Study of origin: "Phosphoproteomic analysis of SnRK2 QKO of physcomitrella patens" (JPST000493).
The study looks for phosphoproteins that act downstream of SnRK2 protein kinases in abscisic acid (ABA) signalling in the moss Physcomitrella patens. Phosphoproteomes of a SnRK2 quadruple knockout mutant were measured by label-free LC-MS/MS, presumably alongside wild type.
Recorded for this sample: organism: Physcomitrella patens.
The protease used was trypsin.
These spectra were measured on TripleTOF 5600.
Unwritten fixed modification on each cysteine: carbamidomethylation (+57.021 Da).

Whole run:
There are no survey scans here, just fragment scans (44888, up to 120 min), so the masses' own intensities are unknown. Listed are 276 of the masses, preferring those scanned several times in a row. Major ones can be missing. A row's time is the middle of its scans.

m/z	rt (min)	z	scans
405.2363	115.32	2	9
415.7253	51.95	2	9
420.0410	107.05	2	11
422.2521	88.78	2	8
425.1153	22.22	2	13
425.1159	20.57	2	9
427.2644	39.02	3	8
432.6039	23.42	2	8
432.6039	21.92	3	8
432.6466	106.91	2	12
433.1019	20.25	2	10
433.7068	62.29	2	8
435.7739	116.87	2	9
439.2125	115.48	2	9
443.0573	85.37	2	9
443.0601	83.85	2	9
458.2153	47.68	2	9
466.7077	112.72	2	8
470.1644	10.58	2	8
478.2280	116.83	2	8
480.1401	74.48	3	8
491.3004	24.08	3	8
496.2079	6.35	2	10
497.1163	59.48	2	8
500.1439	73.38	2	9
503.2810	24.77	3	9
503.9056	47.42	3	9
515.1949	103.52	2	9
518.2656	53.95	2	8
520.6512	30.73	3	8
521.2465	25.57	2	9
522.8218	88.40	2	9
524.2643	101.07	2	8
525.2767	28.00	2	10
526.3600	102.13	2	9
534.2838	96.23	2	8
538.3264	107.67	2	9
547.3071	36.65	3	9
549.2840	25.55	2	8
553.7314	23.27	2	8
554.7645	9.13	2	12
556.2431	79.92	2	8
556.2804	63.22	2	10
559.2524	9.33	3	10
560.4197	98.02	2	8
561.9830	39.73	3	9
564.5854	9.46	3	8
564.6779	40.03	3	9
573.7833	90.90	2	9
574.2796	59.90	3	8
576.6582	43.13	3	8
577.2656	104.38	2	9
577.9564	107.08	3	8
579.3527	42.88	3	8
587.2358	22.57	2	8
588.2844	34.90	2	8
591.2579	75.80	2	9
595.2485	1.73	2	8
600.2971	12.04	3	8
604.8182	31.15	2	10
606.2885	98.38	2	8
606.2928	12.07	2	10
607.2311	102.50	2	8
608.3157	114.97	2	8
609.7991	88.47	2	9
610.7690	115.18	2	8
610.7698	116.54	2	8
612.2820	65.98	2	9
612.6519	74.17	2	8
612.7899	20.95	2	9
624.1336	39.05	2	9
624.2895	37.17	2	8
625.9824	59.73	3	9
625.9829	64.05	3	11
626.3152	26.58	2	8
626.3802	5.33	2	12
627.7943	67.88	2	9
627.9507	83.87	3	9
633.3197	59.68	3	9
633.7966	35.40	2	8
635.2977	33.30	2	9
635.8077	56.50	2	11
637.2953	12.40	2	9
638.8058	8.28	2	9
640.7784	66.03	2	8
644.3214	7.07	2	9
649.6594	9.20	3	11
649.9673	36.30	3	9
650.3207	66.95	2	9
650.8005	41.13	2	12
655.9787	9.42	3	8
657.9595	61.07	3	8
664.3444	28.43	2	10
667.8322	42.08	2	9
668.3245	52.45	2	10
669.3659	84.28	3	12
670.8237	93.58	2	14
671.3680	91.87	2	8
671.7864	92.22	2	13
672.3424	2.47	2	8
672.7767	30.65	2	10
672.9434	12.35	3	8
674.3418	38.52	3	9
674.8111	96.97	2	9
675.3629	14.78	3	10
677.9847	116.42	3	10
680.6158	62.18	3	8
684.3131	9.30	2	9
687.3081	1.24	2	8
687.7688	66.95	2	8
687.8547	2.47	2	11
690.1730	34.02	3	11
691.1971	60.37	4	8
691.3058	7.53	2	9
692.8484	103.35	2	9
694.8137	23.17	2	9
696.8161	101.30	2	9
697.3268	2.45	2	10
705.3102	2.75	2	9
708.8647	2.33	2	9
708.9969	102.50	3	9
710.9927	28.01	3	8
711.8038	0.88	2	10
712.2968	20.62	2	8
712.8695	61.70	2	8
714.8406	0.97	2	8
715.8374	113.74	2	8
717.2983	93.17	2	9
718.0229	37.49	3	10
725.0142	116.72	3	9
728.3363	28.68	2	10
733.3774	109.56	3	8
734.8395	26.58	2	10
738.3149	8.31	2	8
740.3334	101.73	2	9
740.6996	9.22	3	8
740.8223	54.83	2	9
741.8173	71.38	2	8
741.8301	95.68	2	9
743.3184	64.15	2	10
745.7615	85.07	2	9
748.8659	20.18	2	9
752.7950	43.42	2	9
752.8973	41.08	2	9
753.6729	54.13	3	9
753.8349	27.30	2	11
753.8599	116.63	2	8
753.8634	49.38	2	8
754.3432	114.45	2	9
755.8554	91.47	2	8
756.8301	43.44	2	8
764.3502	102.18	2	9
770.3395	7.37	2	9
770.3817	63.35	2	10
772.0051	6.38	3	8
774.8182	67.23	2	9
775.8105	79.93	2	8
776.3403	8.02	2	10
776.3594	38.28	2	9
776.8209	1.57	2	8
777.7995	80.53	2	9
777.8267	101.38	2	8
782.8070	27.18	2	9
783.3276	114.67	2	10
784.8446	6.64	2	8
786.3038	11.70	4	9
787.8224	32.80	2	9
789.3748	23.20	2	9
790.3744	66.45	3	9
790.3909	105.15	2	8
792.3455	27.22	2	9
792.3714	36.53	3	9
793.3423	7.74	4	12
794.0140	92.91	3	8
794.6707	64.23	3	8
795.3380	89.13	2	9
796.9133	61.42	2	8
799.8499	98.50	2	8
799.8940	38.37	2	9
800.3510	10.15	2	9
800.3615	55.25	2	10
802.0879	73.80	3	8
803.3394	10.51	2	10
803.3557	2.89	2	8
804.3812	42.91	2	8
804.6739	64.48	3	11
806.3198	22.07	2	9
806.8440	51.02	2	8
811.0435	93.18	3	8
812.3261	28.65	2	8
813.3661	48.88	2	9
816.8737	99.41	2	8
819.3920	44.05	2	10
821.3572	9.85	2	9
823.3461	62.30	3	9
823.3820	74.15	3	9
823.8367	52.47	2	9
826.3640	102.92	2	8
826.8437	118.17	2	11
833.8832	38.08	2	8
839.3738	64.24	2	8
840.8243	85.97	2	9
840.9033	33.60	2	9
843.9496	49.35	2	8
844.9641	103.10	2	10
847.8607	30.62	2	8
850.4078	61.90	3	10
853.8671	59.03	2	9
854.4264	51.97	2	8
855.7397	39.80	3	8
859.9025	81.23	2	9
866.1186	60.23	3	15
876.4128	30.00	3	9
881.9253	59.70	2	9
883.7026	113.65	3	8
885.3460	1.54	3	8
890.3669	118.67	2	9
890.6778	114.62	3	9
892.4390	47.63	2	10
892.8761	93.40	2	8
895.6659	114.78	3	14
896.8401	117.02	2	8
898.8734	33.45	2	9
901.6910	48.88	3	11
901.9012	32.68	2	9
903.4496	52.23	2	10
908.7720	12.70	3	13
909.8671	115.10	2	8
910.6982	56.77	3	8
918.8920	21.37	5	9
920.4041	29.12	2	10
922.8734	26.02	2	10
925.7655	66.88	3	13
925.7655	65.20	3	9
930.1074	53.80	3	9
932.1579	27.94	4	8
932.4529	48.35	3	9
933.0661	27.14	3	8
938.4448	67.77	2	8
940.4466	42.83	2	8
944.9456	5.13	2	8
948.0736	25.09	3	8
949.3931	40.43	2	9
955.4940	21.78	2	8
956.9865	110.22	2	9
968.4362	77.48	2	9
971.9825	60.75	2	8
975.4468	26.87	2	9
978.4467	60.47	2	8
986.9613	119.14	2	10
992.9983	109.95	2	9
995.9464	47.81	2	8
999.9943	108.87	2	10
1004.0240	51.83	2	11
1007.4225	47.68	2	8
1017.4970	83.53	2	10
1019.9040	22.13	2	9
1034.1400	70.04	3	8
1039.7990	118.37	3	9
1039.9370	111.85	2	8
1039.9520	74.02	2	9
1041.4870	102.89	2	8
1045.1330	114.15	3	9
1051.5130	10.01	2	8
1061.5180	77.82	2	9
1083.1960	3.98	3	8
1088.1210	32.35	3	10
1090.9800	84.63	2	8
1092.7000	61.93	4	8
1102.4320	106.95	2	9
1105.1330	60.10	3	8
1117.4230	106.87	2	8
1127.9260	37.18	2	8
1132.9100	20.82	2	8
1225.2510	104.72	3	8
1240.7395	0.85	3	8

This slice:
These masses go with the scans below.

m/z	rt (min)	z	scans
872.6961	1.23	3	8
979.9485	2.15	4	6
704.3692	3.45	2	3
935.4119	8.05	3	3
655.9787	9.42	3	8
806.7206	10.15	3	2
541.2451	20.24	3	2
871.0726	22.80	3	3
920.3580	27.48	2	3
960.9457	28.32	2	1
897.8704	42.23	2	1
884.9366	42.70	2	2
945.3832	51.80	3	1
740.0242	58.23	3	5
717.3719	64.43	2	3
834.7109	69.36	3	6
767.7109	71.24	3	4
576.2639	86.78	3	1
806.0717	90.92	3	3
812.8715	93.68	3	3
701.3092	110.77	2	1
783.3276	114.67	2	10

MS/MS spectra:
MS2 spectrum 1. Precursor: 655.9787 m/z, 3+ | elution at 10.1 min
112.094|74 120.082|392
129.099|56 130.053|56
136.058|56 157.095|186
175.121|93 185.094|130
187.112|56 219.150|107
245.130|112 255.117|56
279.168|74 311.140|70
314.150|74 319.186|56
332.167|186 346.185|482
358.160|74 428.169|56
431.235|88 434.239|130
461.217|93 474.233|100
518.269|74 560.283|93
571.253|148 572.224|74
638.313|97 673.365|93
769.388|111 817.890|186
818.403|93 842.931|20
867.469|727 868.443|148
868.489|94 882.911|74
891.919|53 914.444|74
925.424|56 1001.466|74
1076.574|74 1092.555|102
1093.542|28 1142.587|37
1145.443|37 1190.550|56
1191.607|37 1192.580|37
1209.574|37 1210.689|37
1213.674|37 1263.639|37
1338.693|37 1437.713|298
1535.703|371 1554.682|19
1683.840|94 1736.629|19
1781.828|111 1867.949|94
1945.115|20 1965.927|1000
Sequence: SPFVSNGSRS(+79.97)PPLVDGNR
Reliability: fair, 65%
Next best: SPFVSNGS(+79.97)RSPPLVDGNR [speculative, 20%]; SPFVS(+79.97)NGSRSPPLVDGNR [speculative, 15%]
Too few site-determining ions to place the modification firmly.
Labelled peaks (first sequence): 120.082 is imm. F, 157.095 is a2+, 175.121 is y1+, 185.094 is b2+, 245.130 is internal PF, 314.150 is b3-H2O+, 332.167 is b3+, 346.185 is y3+, 431.235 is b4+, 434.239 is y8++, 461.217 is y4+, 518.269 is b5+, 560.283 is y5+, 673.365 is y6+, 817.890 is y15++, 867.469 is y8+, 882.911 is y16-NH3++, 914.444 is b9-H2O+, 1001.466 is b10-H3PO4+, 1190.550 is y10+, 1437.713 is y14-H3PO4+, 1535.703 is y14+, 1683.840 is y16-H3PO4+, 1781.828 is y16+, 1965.927 is p+

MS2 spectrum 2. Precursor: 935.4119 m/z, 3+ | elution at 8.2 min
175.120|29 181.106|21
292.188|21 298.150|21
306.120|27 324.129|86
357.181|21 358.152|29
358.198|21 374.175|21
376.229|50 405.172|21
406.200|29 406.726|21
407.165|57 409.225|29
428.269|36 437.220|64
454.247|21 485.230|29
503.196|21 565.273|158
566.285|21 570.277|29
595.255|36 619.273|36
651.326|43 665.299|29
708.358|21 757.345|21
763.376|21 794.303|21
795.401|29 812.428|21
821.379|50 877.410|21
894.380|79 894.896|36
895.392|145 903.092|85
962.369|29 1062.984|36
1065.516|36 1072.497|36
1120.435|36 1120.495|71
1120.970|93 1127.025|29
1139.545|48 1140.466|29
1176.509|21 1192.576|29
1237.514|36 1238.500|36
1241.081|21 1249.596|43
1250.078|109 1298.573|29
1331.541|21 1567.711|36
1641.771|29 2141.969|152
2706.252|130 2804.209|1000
Sequence: AHDLQPSTSQPEFEPDDSEVS(+79.97)PRR
Reliability: fair, 75%
Next best: AHDLQPSTSQPEFEPDDS(+79.97)EVSPRR [speculative, 15%]
Too few site-determining ions to place the modification firmly.
Labelled peaks (first sequence): 175.120 is y1+, 181.106 is a2+, 306.120 is b3-H2O+, 324.129 is b3+, 357.181 is internal DLQ, 374.175 is internal PEF, 406.726 is y7-H3PO4++, 409.225 is a4+, 428.269 is y3+, 437.220 is b4+, 565.273 is b5+, 570.277 is y10-H3PO4++, 619.273 is y10++, 812.428 is y7-H3PO4+, 821.379 is y14-H3PO4++, 1065.516 is b10+, 1120.495 is y19++, 1139.545 is y10-H3PO4+, 1140.466 is y9+, 1237.514 is y10+, 1241.081 is y21++, 1249.596 is y22-H3PO4++, 1298.573 is y22++, 1567.711 is b14+, 1641.771 is y14-H3PO4+, 2141.969 is y19-H3PO4+

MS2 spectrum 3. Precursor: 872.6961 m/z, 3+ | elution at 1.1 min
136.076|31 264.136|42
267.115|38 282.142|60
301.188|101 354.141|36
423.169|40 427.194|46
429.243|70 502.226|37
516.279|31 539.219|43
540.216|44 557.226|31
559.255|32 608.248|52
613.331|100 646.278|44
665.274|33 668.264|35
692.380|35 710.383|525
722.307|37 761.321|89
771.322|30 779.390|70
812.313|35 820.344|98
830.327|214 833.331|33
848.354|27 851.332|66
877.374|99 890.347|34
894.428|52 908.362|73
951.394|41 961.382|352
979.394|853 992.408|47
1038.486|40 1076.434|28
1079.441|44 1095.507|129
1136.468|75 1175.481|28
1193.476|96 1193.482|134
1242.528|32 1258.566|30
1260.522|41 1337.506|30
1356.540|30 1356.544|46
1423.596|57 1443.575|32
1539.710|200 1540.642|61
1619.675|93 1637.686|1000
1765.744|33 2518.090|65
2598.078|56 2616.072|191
Sequence: MYQGGAGGEGAPPSYGGSDS(+79.97)PPSGAGPK
Reliability: firm, 99%
Labelled peaks: 136.076 is imm. Y, 267.115 is a2+, 301.188 is y3+, 423.169 is b3+, 429.243 is y5+, 502.226 is internal PPSYG, 516.279 is y6+, 540.216 is y11++, 559.255 is internal PPSYGG, 608.248 is b6+, 613.331 is y7+, 665.274 is b7+, 692.380 is y8-H2O+, 710.383 is y8+, 833.331 is b9-H2O+, 851.332 is b9+, 877.374 is y9+, 890.347 is b10-H2O+, 894.428 is y10-H3PO4+, 908.362 is b10+, 951.394 is a11+, 961.382 is b11-H2O+, 979.394 is b11+, 992.408 is y10+, 1038.486 is y12-H3PO4+, 1076.434 is b12+, 1079.441 is y11+, 1095.507 is y13-H3PO4+, 1136.468 is y12+, 1175.481 is y13-H2O+, 1193.482 is y13+, 1242.528 is b14-H2O+, 1258.566 is y14-H3PO4+, 1260.522 is b14+, 1356.544 is y14+, 1423.596 is b15+, 1443.575 is y15+, 1539.710 is y17-H3PO4+, 1540.642 is y16+, 1619.675 is y17-H2O+, 1637.686 is y17+, 1765.744 is y19+, 2616.072 is p+

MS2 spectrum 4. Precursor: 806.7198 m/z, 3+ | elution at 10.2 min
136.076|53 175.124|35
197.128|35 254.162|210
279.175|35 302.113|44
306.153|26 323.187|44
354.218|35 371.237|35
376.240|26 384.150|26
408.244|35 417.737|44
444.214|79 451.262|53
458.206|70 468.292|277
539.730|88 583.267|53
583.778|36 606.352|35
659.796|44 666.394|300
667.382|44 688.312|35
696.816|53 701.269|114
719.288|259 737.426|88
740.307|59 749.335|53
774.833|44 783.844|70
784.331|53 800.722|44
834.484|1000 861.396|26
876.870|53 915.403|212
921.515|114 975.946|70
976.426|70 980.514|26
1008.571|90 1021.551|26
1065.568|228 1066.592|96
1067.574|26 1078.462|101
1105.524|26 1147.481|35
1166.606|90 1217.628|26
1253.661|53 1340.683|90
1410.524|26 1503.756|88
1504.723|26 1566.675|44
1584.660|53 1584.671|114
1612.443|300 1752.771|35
Sequence: RPS(+79.97)PSNPVYSSTGSSPAPTPPVR
Reliability: good, 95%
Labelled peaks: 136.076 is imm. Y, 197.128 is internal PV, 254.162 is b2+, 323.187 is b3-H3PO4+, 354.218 is y3-NH3+, 371.237 is y3+, 417.737 is y8++, 451.262 is y4-NH3+, 458.206 is b8++, 468.292 is y4+, 539.730 is b9++, 583.267 is b10++, 666.394 is y6+, 701.269 is b6-H2O+, 719.288 is b6+, 737.426 is y7+, 740.307 is b14-H2O++, 749.335 is b14++, 783.844 is b15-H2O++, 784.331 is b15-NH3++, 800.722 is p-H2O+++, 834.484 is y8+, 876.870 is b17++, 915.403 is b8+, 921.515 is y9+, 975.946 is b19++, 980.514 is b9-H3PO4+, 1065.568 is y11+, 1078.462 is b9+, 1147.481 is b10-H2O+, 1166.606 is y12+, 1253.661 is y13+, 1340.683 is y14+, 1503.756 is y15+, 1566.675 is b15-H2O+, 1584.671 is b15+, 1752.771 is b17+

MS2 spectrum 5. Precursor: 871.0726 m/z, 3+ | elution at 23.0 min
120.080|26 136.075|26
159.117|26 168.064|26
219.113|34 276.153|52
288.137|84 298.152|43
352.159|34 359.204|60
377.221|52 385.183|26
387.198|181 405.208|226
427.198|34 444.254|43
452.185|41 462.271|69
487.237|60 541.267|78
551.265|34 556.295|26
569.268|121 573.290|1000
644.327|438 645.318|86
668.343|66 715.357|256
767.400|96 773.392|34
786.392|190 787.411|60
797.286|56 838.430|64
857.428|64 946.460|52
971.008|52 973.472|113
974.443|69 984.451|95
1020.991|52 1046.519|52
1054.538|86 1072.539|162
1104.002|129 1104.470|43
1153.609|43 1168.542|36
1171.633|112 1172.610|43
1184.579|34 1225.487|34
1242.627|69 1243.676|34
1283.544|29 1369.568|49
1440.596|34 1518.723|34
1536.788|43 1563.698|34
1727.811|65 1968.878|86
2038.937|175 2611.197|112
Sequence: FASVPSGGGGGVVVASGGGS(+79.97)SAAAAPAEEK
Reliability: tentative, 60%
Next best: FASVPSGGGGGVVVASGGGSS(+79.97)AAAAPAEEK [speculative, 30%]; something unlisted [speculative, 10%]
Too few site-determining ions to place the modification firmly.
Labelled peaks (first sequence): 120.080 is imm. F, 219.113 is b2+, 276.153 is y2+, 288.137 is b3-H2O+, 385.183 is y8-NH3++, 387.198 is b4-H2O+, 405.208 is b4+, 573.290 is y5+, 644.327 is y6+, 715.357 is y7+, 786.392 is y8+, 838.430 is p-H3PO4+++, 857.428 is y9+, 973.472 is b12+, 974.443 is y23-H2O++, 1054.538 is b13-H2O+, 1072.539 is b13+, 1104.002 is y26++, 1153.609 is b14-H2O+, 1171.633 is b14+, 1225.487 is y13+, 1242.627 is b15+, 1369.568 is y15+, 1440.596 is y16+, 1727.811 is b22-H3PO4+, 2038.937 is b25+, 2611.197 is p+

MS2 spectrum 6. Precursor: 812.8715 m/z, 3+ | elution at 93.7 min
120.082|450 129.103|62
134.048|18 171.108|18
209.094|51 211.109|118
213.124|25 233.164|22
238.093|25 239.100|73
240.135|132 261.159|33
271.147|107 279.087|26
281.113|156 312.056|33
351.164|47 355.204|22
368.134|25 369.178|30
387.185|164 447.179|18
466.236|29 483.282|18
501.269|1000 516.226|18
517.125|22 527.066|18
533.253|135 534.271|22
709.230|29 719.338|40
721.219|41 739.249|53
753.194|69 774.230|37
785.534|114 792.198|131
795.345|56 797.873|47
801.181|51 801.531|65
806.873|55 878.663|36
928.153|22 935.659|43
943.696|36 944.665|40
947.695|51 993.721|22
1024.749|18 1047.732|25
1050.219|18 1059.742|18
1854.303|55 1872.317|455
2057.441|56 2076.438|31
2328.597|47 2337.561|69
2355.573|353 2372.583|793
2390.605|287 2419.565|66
Sequence: no confident match

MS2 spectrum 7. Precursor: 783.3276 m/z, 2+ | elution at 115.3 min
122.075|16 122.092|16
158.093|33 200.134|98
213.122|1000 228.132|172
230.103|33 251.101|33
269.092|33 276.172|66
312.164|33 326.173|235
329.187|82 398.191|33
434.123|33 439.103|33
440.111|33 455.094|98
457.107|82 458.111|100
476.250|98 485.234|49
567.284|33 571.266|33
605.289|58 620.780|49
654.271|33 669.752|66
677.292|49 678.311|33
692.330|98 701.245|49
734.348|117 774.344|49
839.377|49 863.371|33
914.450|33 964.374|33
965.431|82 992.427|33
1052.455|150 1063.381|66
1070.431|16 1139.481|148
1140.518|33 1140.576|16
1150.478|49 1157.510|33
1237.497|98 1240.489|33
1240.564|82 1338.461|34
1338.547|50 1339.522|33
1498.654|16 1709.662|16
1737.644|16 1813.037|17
Sequence: NLTSSGS(+79.97)FSEAETR
Reliability: tentative, 60%
Next best: NLTSS(+79.97)GSFSEAETR [speculative, 20%]; NLTS(+79.97)SGSFSEAETR [speculative, 20%]
Too few site-determining ions to place the modification firmly.
Labelled peaks (first sequence): 158.093 is y1-NH3+, 228.132 is b2+, 276.172 is y2+, 312.164 is b3-NH3+, 329.187 is b3+, 476.250 is y4+, 485.234 is b5-H2O+, 605.289 is y5+, 620.780 is y12-H3PO4++, 669.752 is y12++, 692.330 is y6+, 734.348 is p-H3PO4++, 774.344 is p-H2O++, 839.377 is y7+, 965.431 is y9-H3PO4+, 992.427 is b10-H3PO4+, 1052.455 is y10-H3PO4+, 1139.481 is y11-H3PO4+, 1237.497 is y11+, 1240.564 is y12-H3PO4+, 1338.547 is y12+

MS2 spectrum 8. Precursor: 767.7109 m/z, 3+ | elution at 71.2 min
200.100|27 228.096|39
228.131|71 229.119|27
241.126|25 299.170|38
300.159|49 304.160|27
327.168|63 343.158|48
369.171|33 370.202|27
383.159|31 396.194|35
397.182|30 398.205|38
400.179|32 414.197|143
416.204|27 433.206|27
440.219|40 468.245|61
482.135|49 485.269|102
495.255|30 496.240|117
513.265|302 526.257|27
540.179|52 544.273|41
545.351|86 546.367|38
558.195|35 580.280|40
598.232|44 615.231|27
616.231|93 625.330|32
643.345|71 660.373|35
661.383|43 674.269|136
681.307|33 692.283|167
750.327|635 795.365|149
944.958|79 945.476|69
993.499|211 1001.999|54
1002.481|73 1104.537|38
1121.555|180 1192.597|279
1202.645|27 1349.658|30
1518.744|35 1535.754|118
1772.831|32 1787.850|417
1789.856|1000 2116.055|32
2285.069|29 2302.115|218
Sequence: ADLNVPLNDACEITDDTRIR
Reliability: good, 90%
Labelled peaks: 300.159 is b3+, 396.194 is b4-H2O+, 414.197 is b4+, 485.269 is a5+, 495.255 is b5-H2O+, 496.240 is b5-NH3+, 513.265 is b5+, 545.351 is y4+, 643.345 is y5-NH3+, 660.373 is y5+, 1349.658 is y11+

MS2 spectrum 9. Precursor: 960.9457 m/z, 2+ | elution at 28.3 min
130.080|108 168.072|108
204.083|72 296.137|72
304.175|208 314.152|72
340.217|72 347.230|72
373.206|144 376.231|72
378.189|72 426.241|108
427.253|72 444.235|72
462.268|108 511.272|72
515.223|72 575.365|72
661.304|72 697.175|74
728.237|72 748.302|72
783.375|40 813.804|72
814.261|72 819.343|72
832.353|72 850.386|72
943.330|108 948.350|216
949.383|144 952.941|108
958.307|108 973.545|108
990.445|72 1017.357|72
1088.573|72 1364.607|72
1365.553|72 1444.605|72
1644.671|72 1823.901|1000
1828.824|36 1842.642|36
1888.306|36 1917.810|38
Sequence: RFS(+79.97)AGAYDSPSQNISIK
Reliability: good, 90%
Labelled peaks: 304.175 is b2+, 347.230 is y3+, 373.206 is b3-H3PO4+, 444.235 is b4-H3PO4+, 850.386 is b8-H3PO4+, 948.350 is b8+, 973.545 is y9+, 1088.573 is y10+, 1644.671 is b15-NH3+

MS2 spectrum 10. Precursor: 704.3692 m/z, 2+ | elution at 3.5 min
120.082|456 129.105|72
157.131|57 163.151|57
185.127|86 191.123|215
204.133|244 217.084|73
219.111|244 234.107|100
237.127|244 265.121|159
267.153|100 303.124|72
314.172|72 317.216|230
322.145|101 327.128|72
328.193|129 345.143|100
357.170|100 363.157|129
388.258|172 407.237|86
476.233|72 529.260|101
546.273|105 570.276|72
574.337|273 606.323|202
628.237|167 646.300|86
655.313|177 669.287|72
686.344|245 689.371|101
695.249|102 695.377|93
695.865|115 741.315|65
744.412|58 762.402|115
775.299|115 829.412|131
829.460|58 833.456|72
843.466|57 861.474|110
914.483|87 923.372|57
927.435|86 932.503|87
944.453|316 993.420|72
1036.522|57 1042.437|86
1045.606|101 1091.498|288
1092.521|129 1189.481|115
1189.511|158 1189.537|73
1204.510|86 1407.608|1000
Sequence: TYGIVDLVAIENT
Reliability: firm, 99%
Labelled peaks: 217.084 is y2-NH3+, 234.107 is y2+, 237.127 is a2+, 265.121 is b2+, 314.172 is internal AIE, 322.145 is b3+, 345.143 is y3-H2O+, 363.157 is y3+, 476.233 is y4+, 529.260 is y5-H2O+, 695.377 is p-H2O++, 695.865 is p-NH3++, 762.402 is b7+, 843.466 is b8-H2O+, 861.474 is b8+, 914.483 is b9-H2O+, 932.503 is b9+, 1045.606 is b10+

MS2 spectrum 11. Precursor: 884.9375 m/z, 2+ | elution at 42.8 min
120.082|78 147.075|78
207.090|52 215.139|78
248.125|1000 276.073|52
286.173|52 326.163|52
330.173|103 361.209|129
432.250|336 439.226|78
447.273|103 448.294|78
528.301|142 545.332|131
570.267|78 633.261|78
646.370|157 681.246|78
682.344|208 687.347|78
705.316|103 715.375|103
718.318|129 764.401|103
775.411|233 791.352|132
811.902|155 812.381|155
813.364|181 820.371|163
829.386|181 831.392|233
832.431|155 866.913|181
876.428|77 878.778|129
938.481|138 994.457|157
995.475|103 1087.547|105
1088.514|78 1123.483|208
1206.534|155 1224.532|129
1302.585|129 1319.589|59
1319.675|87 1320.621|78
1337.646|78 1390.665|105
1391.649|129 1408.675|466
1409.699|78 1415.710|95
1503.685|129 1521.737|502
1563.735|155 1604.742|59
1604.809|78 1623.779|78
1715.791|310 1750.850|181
Sequence: LDTLCDLYETLAITQ
Reliability: firm, 99%
Labelled peaks: 147.075 is y1+, 215.139 is internal TL, 248.125 is y2+, 361.209 is y3+, 432.250 is y4+, 528.301 is y5-NH3+, 545.332 is y5+, 646.370 is y6+, 718.318 is b6+, 775.411 is y7+, 831.392 is b7+, 876.428 is p-NH3++, 938.481 is y8+, 994.457 is b8+, 1123.483 is b9+, 1206.534 is b10-H2O+, 1224.532 is b10+, 1337.646 is b11+, 1390.665 is b12-H2O+, 1408.675 is b12+, 1521.737 is b13+, 1604.809 is b14-H2O+

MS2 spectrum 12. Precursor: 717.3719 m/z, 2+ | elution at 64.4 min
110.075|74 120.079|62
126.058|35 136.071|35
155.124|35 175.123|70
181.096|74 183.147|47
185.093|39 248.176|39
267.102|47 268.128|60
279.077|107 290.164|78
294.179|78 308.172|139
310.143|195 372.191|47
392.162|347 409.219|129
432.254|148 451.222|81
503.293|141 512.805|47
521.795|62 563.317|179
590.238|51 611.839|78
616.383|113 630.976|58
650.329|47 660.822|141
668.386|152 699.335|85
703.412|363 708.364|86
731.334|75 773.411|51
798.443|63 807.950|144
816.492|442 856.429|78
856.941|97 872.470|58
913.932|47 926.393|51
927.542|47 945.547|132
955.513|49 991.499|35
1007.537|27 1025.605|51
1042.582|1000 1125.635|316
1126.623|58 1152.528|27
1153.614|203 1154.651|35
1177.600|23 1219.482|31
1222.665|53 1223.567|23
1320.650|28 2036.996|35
Sequence: IPT(+79.97)PEISLAGTVR
Reliability: firm, 99%
Labelled peaks: 183.147 is a2+, 294.179 is b3-H3PO4+, 392.162 is b3+, 432.254 is y4+, 503.293 is y5+, 521.795 is y10++, 563.317 is y11-H3PO4++, 611.839 is y12-H3PO4++, 616.383 is y6+, 660.822 is y12++, 668.386 is p-H3PO4++, 703.412 is y7+, 708.364 is p-H2O++, 731.334 is b6+, 816.492 is y8+, 927.542 is y9-H2O+, 945.547 is y9+, 1042.582 is y10+, 1125.635 is y11-H3PO4+, 1222.665 is y12-H3PO4+, 1320.650 is y12+

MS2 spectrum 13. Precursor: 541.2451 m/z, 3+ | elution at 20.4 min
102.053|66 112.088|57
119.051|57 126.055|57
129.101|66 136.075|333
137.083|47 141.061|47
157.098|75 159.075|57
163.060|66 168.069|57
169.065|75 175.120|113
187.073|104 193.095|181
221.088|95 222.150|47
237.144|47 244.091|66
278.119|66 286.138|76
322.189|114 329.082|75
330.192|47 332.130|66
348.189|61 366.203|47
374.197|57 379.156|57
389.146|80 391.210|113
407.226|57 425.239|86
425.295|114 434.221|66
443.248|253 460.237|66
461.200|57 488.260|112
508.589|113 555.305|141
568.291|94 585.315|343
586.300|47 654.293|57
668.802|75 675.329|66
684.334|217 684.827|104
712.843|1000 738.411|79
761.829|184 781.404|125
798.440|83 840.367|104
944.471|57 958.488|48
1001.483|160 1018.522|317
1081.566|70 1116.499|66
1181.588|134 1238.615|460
Sequence: VGEGYGYGRPPS(+79.97)FR
Reliability: firm, 98%
Labelled peaks: 112.088 is imm. R-NH3, 129.101 is a2+, 136.075 is imm. Y, 157.098 is b2+, 175.120 is y1+, 187.073 is internal GE, 286.138 is b3+, 322.189 is y2+, 391.210 is y3-H3PO4+, 488.260 is y4-H3PO4+, 508.589 is p-H3PO4+++, 585.315 is y5-H3PO4+, 668.802 is y11++, 675.329 is b13-H3PO4++, 684.334 is y12-H3PO4++, 712.843 is y13-H3PO4++, 761.829 is y13++, 798.440 is y7-H3PO4+, 1018.522 is y9-H3PO4+, 1116.499 is y9+, 1181.588 is y10-H3PO4+, 1238.615 is y11-H3PO4+

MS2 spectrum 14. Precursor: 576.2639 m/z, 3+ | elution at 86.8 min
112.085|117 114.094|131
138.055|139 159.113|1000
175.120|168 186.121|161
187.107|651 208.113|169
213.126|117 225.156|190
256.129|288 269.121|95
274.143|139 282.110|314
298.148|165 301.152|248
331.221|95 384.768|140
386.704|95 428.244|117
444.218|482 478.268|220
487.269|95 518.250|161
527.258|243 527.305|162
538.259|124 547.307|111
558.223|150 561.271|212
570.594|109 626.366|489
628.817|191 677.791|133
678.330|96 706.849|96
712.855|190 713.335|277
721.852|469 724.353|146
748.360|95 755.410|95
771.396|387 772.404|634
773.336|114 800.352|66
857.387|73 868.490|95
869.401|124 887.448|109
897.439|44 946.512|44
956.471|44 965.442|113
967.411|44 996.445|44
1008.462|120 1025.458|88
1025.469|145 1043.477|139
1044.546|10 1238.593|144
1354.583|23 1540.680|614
Sequence: SVSVNVSS(+79.97)PGADSERR
Reliability: fair, 80%
Next best: SVSVNVS(+79.97)SPGADSERR [speculative, 20%]
Too few site-determining ions to place the modification firmly.
Labelled peaks (first sequence): 159.113 is a2+, 175.120 is y1+, 187.107 is b2+, 256.129 is b3-H2O+, 274.143 is b3+, 301.152 is internal SVN, 331.221 is y2+, 444.218 is y8++, 570.594 is p-NH3+++, 677.791 is y12++, 678.330 is y13-H3PO4++, 721.852 is y14-H3PO4++, 771.396 is y15-H3PO4++, 887.448 is y8+, 956.471 is y9-H3PO4+, 1043.477 is y10-H3PO4+, 1354.583 is y12+, 1540.680 is y14+

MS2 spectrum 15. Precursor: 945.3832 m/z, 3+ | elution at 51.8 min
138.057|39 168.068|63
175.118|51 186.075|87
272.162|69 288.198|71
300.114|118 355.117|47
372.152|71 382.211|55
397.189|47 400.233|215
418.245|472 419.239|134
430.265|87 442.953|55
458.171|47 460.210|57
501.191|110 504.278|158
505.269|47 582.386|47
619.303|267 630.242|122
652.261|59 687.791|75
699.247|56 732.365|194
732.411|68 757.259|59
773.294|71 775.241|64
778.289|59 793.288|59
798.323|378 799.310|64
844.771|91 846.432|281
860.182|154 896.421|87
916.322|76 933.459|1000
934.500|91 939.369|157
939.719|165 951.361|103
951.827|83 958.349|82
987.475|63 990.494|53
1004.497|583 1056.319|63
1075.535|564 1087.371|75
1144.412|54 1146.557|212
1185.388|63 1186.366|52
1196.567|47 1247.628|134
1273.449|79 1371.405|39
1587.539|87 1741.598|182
Sequence: NQEEES(+79.97)VCEGESETAAASNLDSELR
Reliability: good, 90%
Next best: NQEEESVCEGES(+79.97)ETAAASNLDSELR [speculative, 5%]
Too few site-determining ions to place the modification firmly.
Labelled peaks (first sequence): 175.118 is y1+, 288.198 is y2+, 372.152 is b3+, 501.191 is b4+, 504.278 is y4+, 619.303 is y5+, 630.242 is b5+, 699.247 is b6-H3PO4+, 732.365 is y14++, 798.323 is b7-H3PO4+, 846.432 is y7+, 933.459 is y8+, 939.369 is p-H2O+++, 939.719 is p-NH3+++, 958.349 is b8-H3PO4+, 987.475 is y9-NH3+, 1004.497 is y9+, 1056.319 is b8+, 1075.535 is y10+, 1144.412 is b10-H3PO4+, 1146.557 is y11+, 1185.388 is b9+, 1247.628 is y12+, 1273.449 is b11-H3PO4+, 1587.539 is b13+, 1741.598 is b15-H2O+

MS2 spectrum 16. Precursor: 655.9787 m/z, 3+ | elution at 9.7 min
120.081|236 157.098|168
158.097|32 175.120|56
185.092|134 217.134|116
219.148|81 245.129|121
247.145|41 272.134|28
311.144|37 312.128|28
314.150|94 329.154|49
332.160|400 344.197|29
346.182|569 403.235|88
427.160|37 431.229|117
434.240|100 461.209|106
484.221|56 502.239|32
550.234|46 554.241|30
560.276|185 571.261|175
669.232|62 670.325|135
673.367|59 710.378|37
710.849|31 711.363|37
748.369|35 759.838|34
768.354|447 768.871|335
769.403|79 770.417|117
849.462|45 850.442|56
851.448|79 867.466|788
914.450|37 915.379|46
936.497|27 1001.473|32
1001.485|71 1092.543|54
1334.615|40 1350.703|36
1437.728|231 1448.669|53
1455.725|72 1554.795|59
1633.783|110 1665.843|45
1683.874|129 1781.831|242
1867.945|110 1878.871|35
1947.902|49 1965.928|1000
Sequence: SPFVSNGSRS(+79.97)PPLVDGNR
Reliability: fair, 70%
Next best: SPFVSNGS(+79.97)RSPPLVDGNR [speculative, 25%]
Too few site-determining ions to place the modification firmly.
Labelled peaks (first sequence): 120.081 is imm. F, 157.098 is a2+, 175.120 is y1+, 185.092 is b2+, 217.134 is internal PF-CO, 219.148 is internal FV-CO, 245.129 is internal PF, 247.145 is internal FV, 272.134 is y2-NH3+, 314.150 is b3-H2O+, 329.154 is y3-NH3+, 332.160 is b3+, 344.197 is internal PFV, 346.182 is y3+, 403.235 is a4+, 431.229 is b4+, 434.240 is y8++, 461.209 is y4+, 550.234 is b10++, 560.276 is y5+, 673.367 is y6+, 759.838 is y14-NH3++, 768.354 is y14++, 770.417 is y7+, 849.462 is y8-H2O+, 850.442 is y8-NH3+, 867.466 is y8+, 914.450 is b9-H2O+, 936.497 is y9-H3PO4+, 1001.485 is b10-H3PO4+, 1334.615 is y12+, 1350.703 is y13-H3PO4+, 1437.728 is y14-H3PO4+, 1448.669 is y13+, 1683.874 is y16-H3PO4+, 1781.831 is y16+, 1878.871 is y17+, 1965.928 is p+

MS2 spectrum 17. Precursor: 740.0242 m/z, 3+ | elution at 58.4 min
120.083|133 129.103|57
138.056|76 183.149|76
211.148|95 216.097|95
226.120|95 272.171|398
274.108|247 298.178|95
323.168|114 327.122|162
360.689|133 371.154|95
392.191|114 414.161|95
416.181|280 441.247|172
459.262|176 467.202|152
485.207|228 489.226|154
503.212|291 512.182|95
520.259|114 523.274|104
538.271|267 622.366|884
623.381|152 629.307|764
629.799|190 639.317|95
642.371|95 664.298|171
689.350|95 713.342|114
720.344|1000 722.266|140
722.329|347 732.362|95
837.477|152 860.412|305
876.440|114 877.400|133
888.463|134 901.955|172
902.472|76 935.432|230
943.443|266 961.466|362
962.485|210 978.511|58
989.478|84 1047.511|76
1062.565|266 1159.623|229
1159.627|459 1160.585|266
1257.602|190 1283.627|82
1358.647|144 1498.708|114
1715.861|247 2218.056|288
Sequence: SGEAASPIFTPPQSQPLAS(+79.97)PR
Reliability: firm, 99%
Labelled peaks: 120.083 is imm. F, 216.097 is internal QS, 226.120 is internal PQ, 272.171 is y2+, 274.108 is b3+, 298.178 is internal SPI, 416.181 is b5+, 459.262 is internal PIFT, 485.207 is b6-H2O+, 503.212 is b6+, 622.366 is y6-H3PO4+, 629.307 is y11++, 713.342 is b8+, 720.344 is y6+, 860.412 is b9+, 888.463 is y17-H3PO4++, 901.955 is y16++, 935.432 is y8+, 943.443 is b10-H2O+, 961.466 is b10+, 1062.565 is y10-H3PO4+, 1159.623 is y11-H3PO4+, 1257.602 is y11+, 1283.627 is b13+, 1358.647 is y12+, 1498.708 is b15+, 1715.861 is y15+, 2218.056 is p+

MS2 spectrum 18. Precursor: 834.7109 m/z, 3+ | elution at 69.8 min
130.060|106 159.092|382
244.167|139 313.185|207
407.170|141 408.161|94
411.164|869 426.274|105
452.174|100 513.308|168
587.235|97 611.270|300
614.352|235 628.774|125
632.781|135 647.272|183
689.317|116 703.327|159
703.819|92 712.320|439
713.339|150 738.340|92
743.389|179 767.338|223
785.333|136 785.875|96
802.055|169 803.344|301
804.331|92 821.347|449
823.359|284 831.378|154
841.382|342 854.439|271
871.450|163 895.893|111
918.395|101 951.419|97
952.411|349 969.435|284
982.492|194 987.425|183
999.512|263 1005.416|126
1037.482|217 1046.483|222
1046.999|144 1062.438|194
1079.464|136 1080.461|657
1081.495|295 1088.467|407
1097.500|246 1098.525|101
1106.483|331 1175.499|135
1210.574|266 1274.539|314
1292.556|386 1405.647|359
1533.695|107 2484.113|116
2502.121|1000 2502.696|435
Sequence: TSFSHSSSPSTWLQQETSIS(+79.97)PK
Reliability: firm, 99%
Labelled peaks: 159.092 is imm. W, 244.167 is y2+, 313.185 is y3-H3PO4+, 411.164 is y3+, 426.274 is y4-H3PO4+, 513.308 is y5-H3PO4+, 611.270 is y5+, 614.352 is y6-H3PO4+, 647.272 is b6+, 703.327 is b13++, 712.320 is y6+, 743.389 is y7-H3PO4+, 767.338 is b14++, 802.055 is p-H3PO4+++, 803.344 is b8-H2O+, 821.347 is b8+, 823.359 is y7-H2O+, 831.378 is b15++, 841.382 is y7+, 871.450 is y8-H3PO4+, 895.893 is b16++, 918.395 is b9+, 951.419 is y8-H2O+, 952.411 is y8-NH3+, 969.435 is y8+, 987.425 is b10-H2O+, 999.512 is y9-H3PO4+, 1005.416 is b10+, 1037.482 is b19-H2O++, 1046.483 is b19++, 1079.464 is y9-H2O+, 1080.461 is y9-NH3+, 1088.467 is b11-H2O+, 1097.500 is y9+, 1106.483 is b11+, 1210.574 is y10+, 1274.539 is b12-H2O+, 1292.556 is b12+, 1405.647 is b13+, 1533.695 is b14+, 2502.121 is p+

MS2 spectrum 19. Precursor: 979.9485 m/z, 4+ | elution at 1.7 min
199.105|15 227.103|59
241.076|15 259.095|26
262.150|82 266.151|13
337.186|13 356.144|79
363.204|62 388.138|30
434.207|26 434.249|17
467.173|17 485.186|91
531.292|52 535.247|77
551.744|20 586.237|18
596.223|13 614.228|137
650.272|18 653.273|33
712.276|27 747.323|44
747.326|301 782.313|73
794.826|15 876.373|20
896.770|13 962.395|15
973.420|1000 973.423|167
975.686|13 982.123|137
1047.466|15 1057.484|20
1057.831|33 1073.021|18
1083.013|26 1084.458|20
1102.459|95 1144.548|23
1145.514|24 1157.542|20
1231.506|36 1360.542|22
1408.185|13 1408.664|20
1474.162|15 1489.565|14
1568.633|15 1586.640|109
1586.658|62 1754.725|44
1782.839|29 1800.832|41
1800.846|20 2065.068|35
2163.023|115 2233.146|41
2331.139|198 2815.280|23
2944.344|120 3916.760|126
Sequence: AAS(+79.97)PATSKPEPKPVEETPPPAPAPEEEEPEPDTGDSR
Reliability: speculative, 35%
Next best: AASPATSKPEPKPVEET(+79.97)PPPAPAPEEEEPEPDTGDSR [speculative, 30%]; AASPATS(+79.97)KPEPKPVEETPPPAPAPEEEEPEPDTGDSR [speculative, 15%]; AASPAT(+79.97)SKPEPKPVEETPPPAPAPEEEEPEPDTGDSR [speculative, 10%]
Too few site-determining ions to place the modification firmly.
Labelled peaks (first sequence): 227.103 is internal PE, 262.150 is y2+, 266.151 is internal PPA, 337.186 is internal PAPA, 356.144 is internal PEE, 363.204 is internal PPPA, 434.207 is y4+, 485.186 is internal PEEE, 531.292 is internal PPPAPA, 535.247 is y5+, 551.744 is y10++, 614.228 is internal PEEEE, 650.272 is y6+, 653.273 is internal PAPEEE, 747.326 is y7+, 876.373 is y8+, 973.423 is y9+, 975.686 is p-NH3++++, 982.123 is b28+++, 1057.484 is b30+++, 1073.021 is b21-H2O++, 1084.458 is y10-H2O+, 1102.459 is y10+, 1157.542 is b23-NH3++, 1231.506 is y11+, 1360.542 is y12+, 1489.565 is y13+, 1568.633 is y14-H2O+, 1586.640 is y14+, 1754.725 is y16+, 1782.839 is b17-H2O+, 1800.846 is b17+, 2065.068 is b21-H3PO4+, 2163.023 is b21+, 2233.146 is b23-H3PO4+, 2331.139 is b23+, 2815.280 is b27+, 2944.344 is b28+, 3916.760 is p+

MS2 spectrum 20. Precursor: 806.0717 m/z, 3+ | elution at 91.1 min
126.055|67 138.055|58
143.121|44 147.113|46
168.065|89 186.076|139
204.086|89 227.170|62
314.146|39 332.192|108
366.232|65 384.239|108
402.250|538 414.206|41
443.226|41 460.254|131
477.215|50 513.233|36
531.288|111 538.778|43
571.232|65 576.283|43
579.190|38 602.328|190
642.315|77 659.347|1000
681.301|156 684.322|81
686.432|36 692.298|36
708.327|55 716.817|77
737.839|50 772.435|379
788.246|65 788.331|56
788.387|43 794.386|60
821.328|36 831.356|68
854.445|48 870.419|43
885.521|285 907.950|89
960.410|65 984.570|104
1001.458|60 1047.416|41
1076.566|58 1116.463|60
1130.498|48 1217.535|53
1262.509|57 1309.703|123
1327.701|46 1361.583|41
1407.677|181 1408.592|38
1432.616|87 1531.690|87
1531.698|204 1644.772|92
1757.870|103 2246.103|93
Sequence: AVPTNEELM(+15.99)ESSQVLLGAAQGQK
Reliability: firm, 98%
Labelled peaks: 147.113 is y1+, 314.146 is internal QGQ, 332.192 is y3+, 443.226 is y4-NH3+, 460.254 is y4+, 531.288 is y5+, 571.232 is internal PTNEE, 602.328 is y6+, 642.315 is y7-NH3+, 659.347 is y7+, 684.322 is internal PTNEEL, 772.435 is y8+, 885.521 is y9+, 984.570 is y10+, 1001.458 is b9+, 1130.498 is b10+, 1217.535 is b11+, 1432.616 is b13+, 1531.698 is b14+, 1644.772 is b15+, 1757.870 is b16+, 2246.103 is y21+

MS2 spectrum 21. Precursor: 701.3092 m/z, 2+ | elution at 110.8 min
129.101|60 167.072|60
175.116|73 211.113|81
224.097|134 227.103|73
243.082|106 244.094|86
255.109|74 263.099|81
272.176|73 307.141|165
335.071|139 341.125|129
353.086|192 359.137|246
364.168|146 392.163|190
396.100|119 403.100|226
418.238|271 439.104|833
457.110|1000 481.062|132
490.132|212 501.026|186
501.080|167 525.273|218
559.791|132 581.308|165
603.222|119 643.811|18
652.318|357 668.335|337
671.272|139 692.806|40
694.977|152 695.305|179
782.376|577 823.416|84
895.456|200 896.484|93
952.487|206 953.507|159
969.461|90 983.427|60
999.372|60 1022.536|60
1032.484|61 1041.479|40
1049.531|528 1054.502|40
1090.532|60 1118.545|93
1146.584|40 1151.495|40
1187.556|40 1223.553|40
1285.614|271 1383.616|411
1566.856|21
Sequence: QGS(+79.97)PGLNSYTAAR
Reliability: firm, 99%
Labelled peaks: 175.116 is y1+, 255.109 is b3-H3PO4+, 335.071 is b3-H2O+, 353.086 is b3+, 418.238 is y4+, 490.132 is b5-NH3+, 525.273 is y10++, 559.791 is y11-H3PO4++, 581.308 is y5+, 603.222 is b6-NH3+, 652.318 is p-H3PO4++, 668.335 is y6+, 692.806 is p-NH3++, 782.376 is y7+, 895.456 is y8+, 952.487 is y9+, 1049.531 is y10+, 1118.545 is y11-H3PO4+

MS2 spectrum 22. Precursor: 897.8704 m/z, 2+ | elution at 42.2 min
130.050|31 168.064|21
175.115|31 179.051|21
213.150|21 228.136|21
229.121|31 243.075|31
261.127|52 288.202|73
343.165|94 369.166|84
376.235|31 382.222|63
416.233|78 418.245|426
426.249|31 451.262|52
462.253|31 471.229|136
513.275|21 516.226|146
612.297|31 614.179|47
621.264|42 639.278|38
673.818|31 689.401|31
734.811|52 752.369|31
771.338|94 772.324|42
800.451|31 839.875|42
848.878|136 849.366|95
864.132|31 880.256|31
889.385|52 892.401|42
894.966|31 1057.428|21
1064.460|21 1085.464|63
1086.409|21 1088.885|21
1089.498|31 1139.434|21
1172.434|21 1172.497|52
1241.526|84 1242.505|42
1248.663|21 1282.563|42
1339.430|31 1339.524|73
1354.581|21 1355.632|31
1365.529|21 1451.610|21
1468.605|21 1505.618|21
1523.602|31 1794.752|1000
Sequence: DLNLS(+79.97)SGEQCCYIR
Reliability: good, 90%
Labelled peaks: 229.121 is b2+, 288.202 is y2+, 343.165 is b3+, 451.262 is y3+, 612.297 is b6-H3PO4+, 621.264 is y10-H3PO4++, 771.338 is y5+, 848.878 is p-H3PO4++, 1085.464 is y8+, 1172.497 is y9+, 1241.526 is y10-H3PO4+, 1354.581 is y11-H3PO4+

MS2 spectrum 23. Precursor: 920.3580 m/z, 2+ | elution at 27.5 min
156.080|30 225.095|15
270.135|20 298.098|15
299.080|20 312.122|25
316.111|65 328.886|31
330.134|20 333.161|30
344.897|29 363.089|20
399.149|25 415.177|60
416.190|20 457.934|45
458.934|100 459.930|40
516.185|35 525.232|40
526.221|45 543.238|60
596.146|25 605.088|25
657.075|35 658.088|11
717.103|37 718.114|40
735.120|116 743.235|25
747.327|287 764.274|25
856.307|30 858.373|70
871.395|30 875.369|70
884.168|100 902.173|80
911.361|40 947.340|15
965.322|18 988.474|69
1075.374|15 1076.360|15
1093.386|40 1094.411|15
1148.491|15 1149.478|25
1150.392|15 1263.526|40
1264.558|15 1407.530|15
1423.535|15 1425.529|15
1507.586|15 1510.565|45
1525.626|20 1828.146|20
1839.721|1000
Sequence: EAESCDCLQGFQVCH
Reliability: firm, 99%
Labelled peaks: 312.122 is b3-H2O+, 316.111 is y2+, 330.134 is b3+, 399.149 is b4-H2O+, 415.177 is y3+, 543.238 is y4+, 747.327 is y6+, 858.373 is y7-NH3+, 875.369 is y7+, 911.361 is p-H2O++, 947.340 is b8-H2O+, 965.322 is b8+, 988.474 is y8+, 1075.374 is b9-H2O+, 1076.360 is b9-NH3+, 1093.386 is b9+, 1148.491 is y9+, 1150.392 is b10+, 1263.526 is y10+, 1407.530 is b12-H2O+, 1423.535 is y11+, 1425.529 is b12+, 1507.586 is b13-NH3+, 1510.565 is y12+

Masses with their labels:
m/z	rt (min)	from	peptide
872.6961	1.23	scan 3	MYQGGAGGEGAPPSYGGSDS(+79.97)PPSGAGPK
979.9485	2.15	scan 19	AAS(+79.97)PATSKPEPKPVEETPPPAPAPEEEEPEPDTGDSR (site uncertain)
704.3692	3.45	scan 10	TYGIVDLVAIENT
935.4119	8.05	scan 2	AHDLQPSTSQPEFEPDDSEVS(+79.97)PRR (site uncertain)
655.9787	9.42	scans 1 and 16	SPFVSNGSRS(+79.97)PPLVDGNR (site uncertain)
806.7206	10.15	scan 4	RPS(+79.97)PSNPVYSSTGSSPAPTPPVR
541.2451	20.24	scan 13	VGEGYGYGRPPS(+79.97)FR
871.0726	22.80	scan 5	FASVPSGGGGGVVVASGGGS(+79.97)SAAAAPAEEK (site uncertain)
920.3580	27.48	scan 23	EAESCDCLQGFQVCH
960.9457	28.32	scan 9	RFS(+79.97)AGAYDSPSQNISIK
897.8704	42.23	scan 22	DLNLS(+79.97)SGEQCCYIR
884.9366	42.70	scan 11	LDTLCDLYETLAITQ
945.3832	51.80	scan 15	NQEEES(+79.97)VCEGESETAAASNLDSELR (site uncertain)
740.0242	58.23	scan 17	SGEAASPIFTPPQSQPLAS(+79.97)PR
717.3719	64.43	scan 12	IPT(+79.97)PEISLAGTVR
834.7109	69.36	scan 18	TSFSHSSSPSTWLQQETSIS(+79.97)PK
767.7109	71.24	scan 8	ADLNVPLNDACEITDDTRIR
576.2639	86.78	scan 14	SVSVNVSS(+79.97)PGADSERR (site uncertain)
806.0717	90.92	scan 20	AVPTNEELM(+15.99)ESSQVLLGAAQGQK
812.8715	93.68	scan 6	unassigned
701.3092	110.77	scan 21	QGS(+79.97)PGLNSYTAAR
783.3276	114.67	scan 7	NLTSSGS(+79.97)FSEAETR (site uncertain)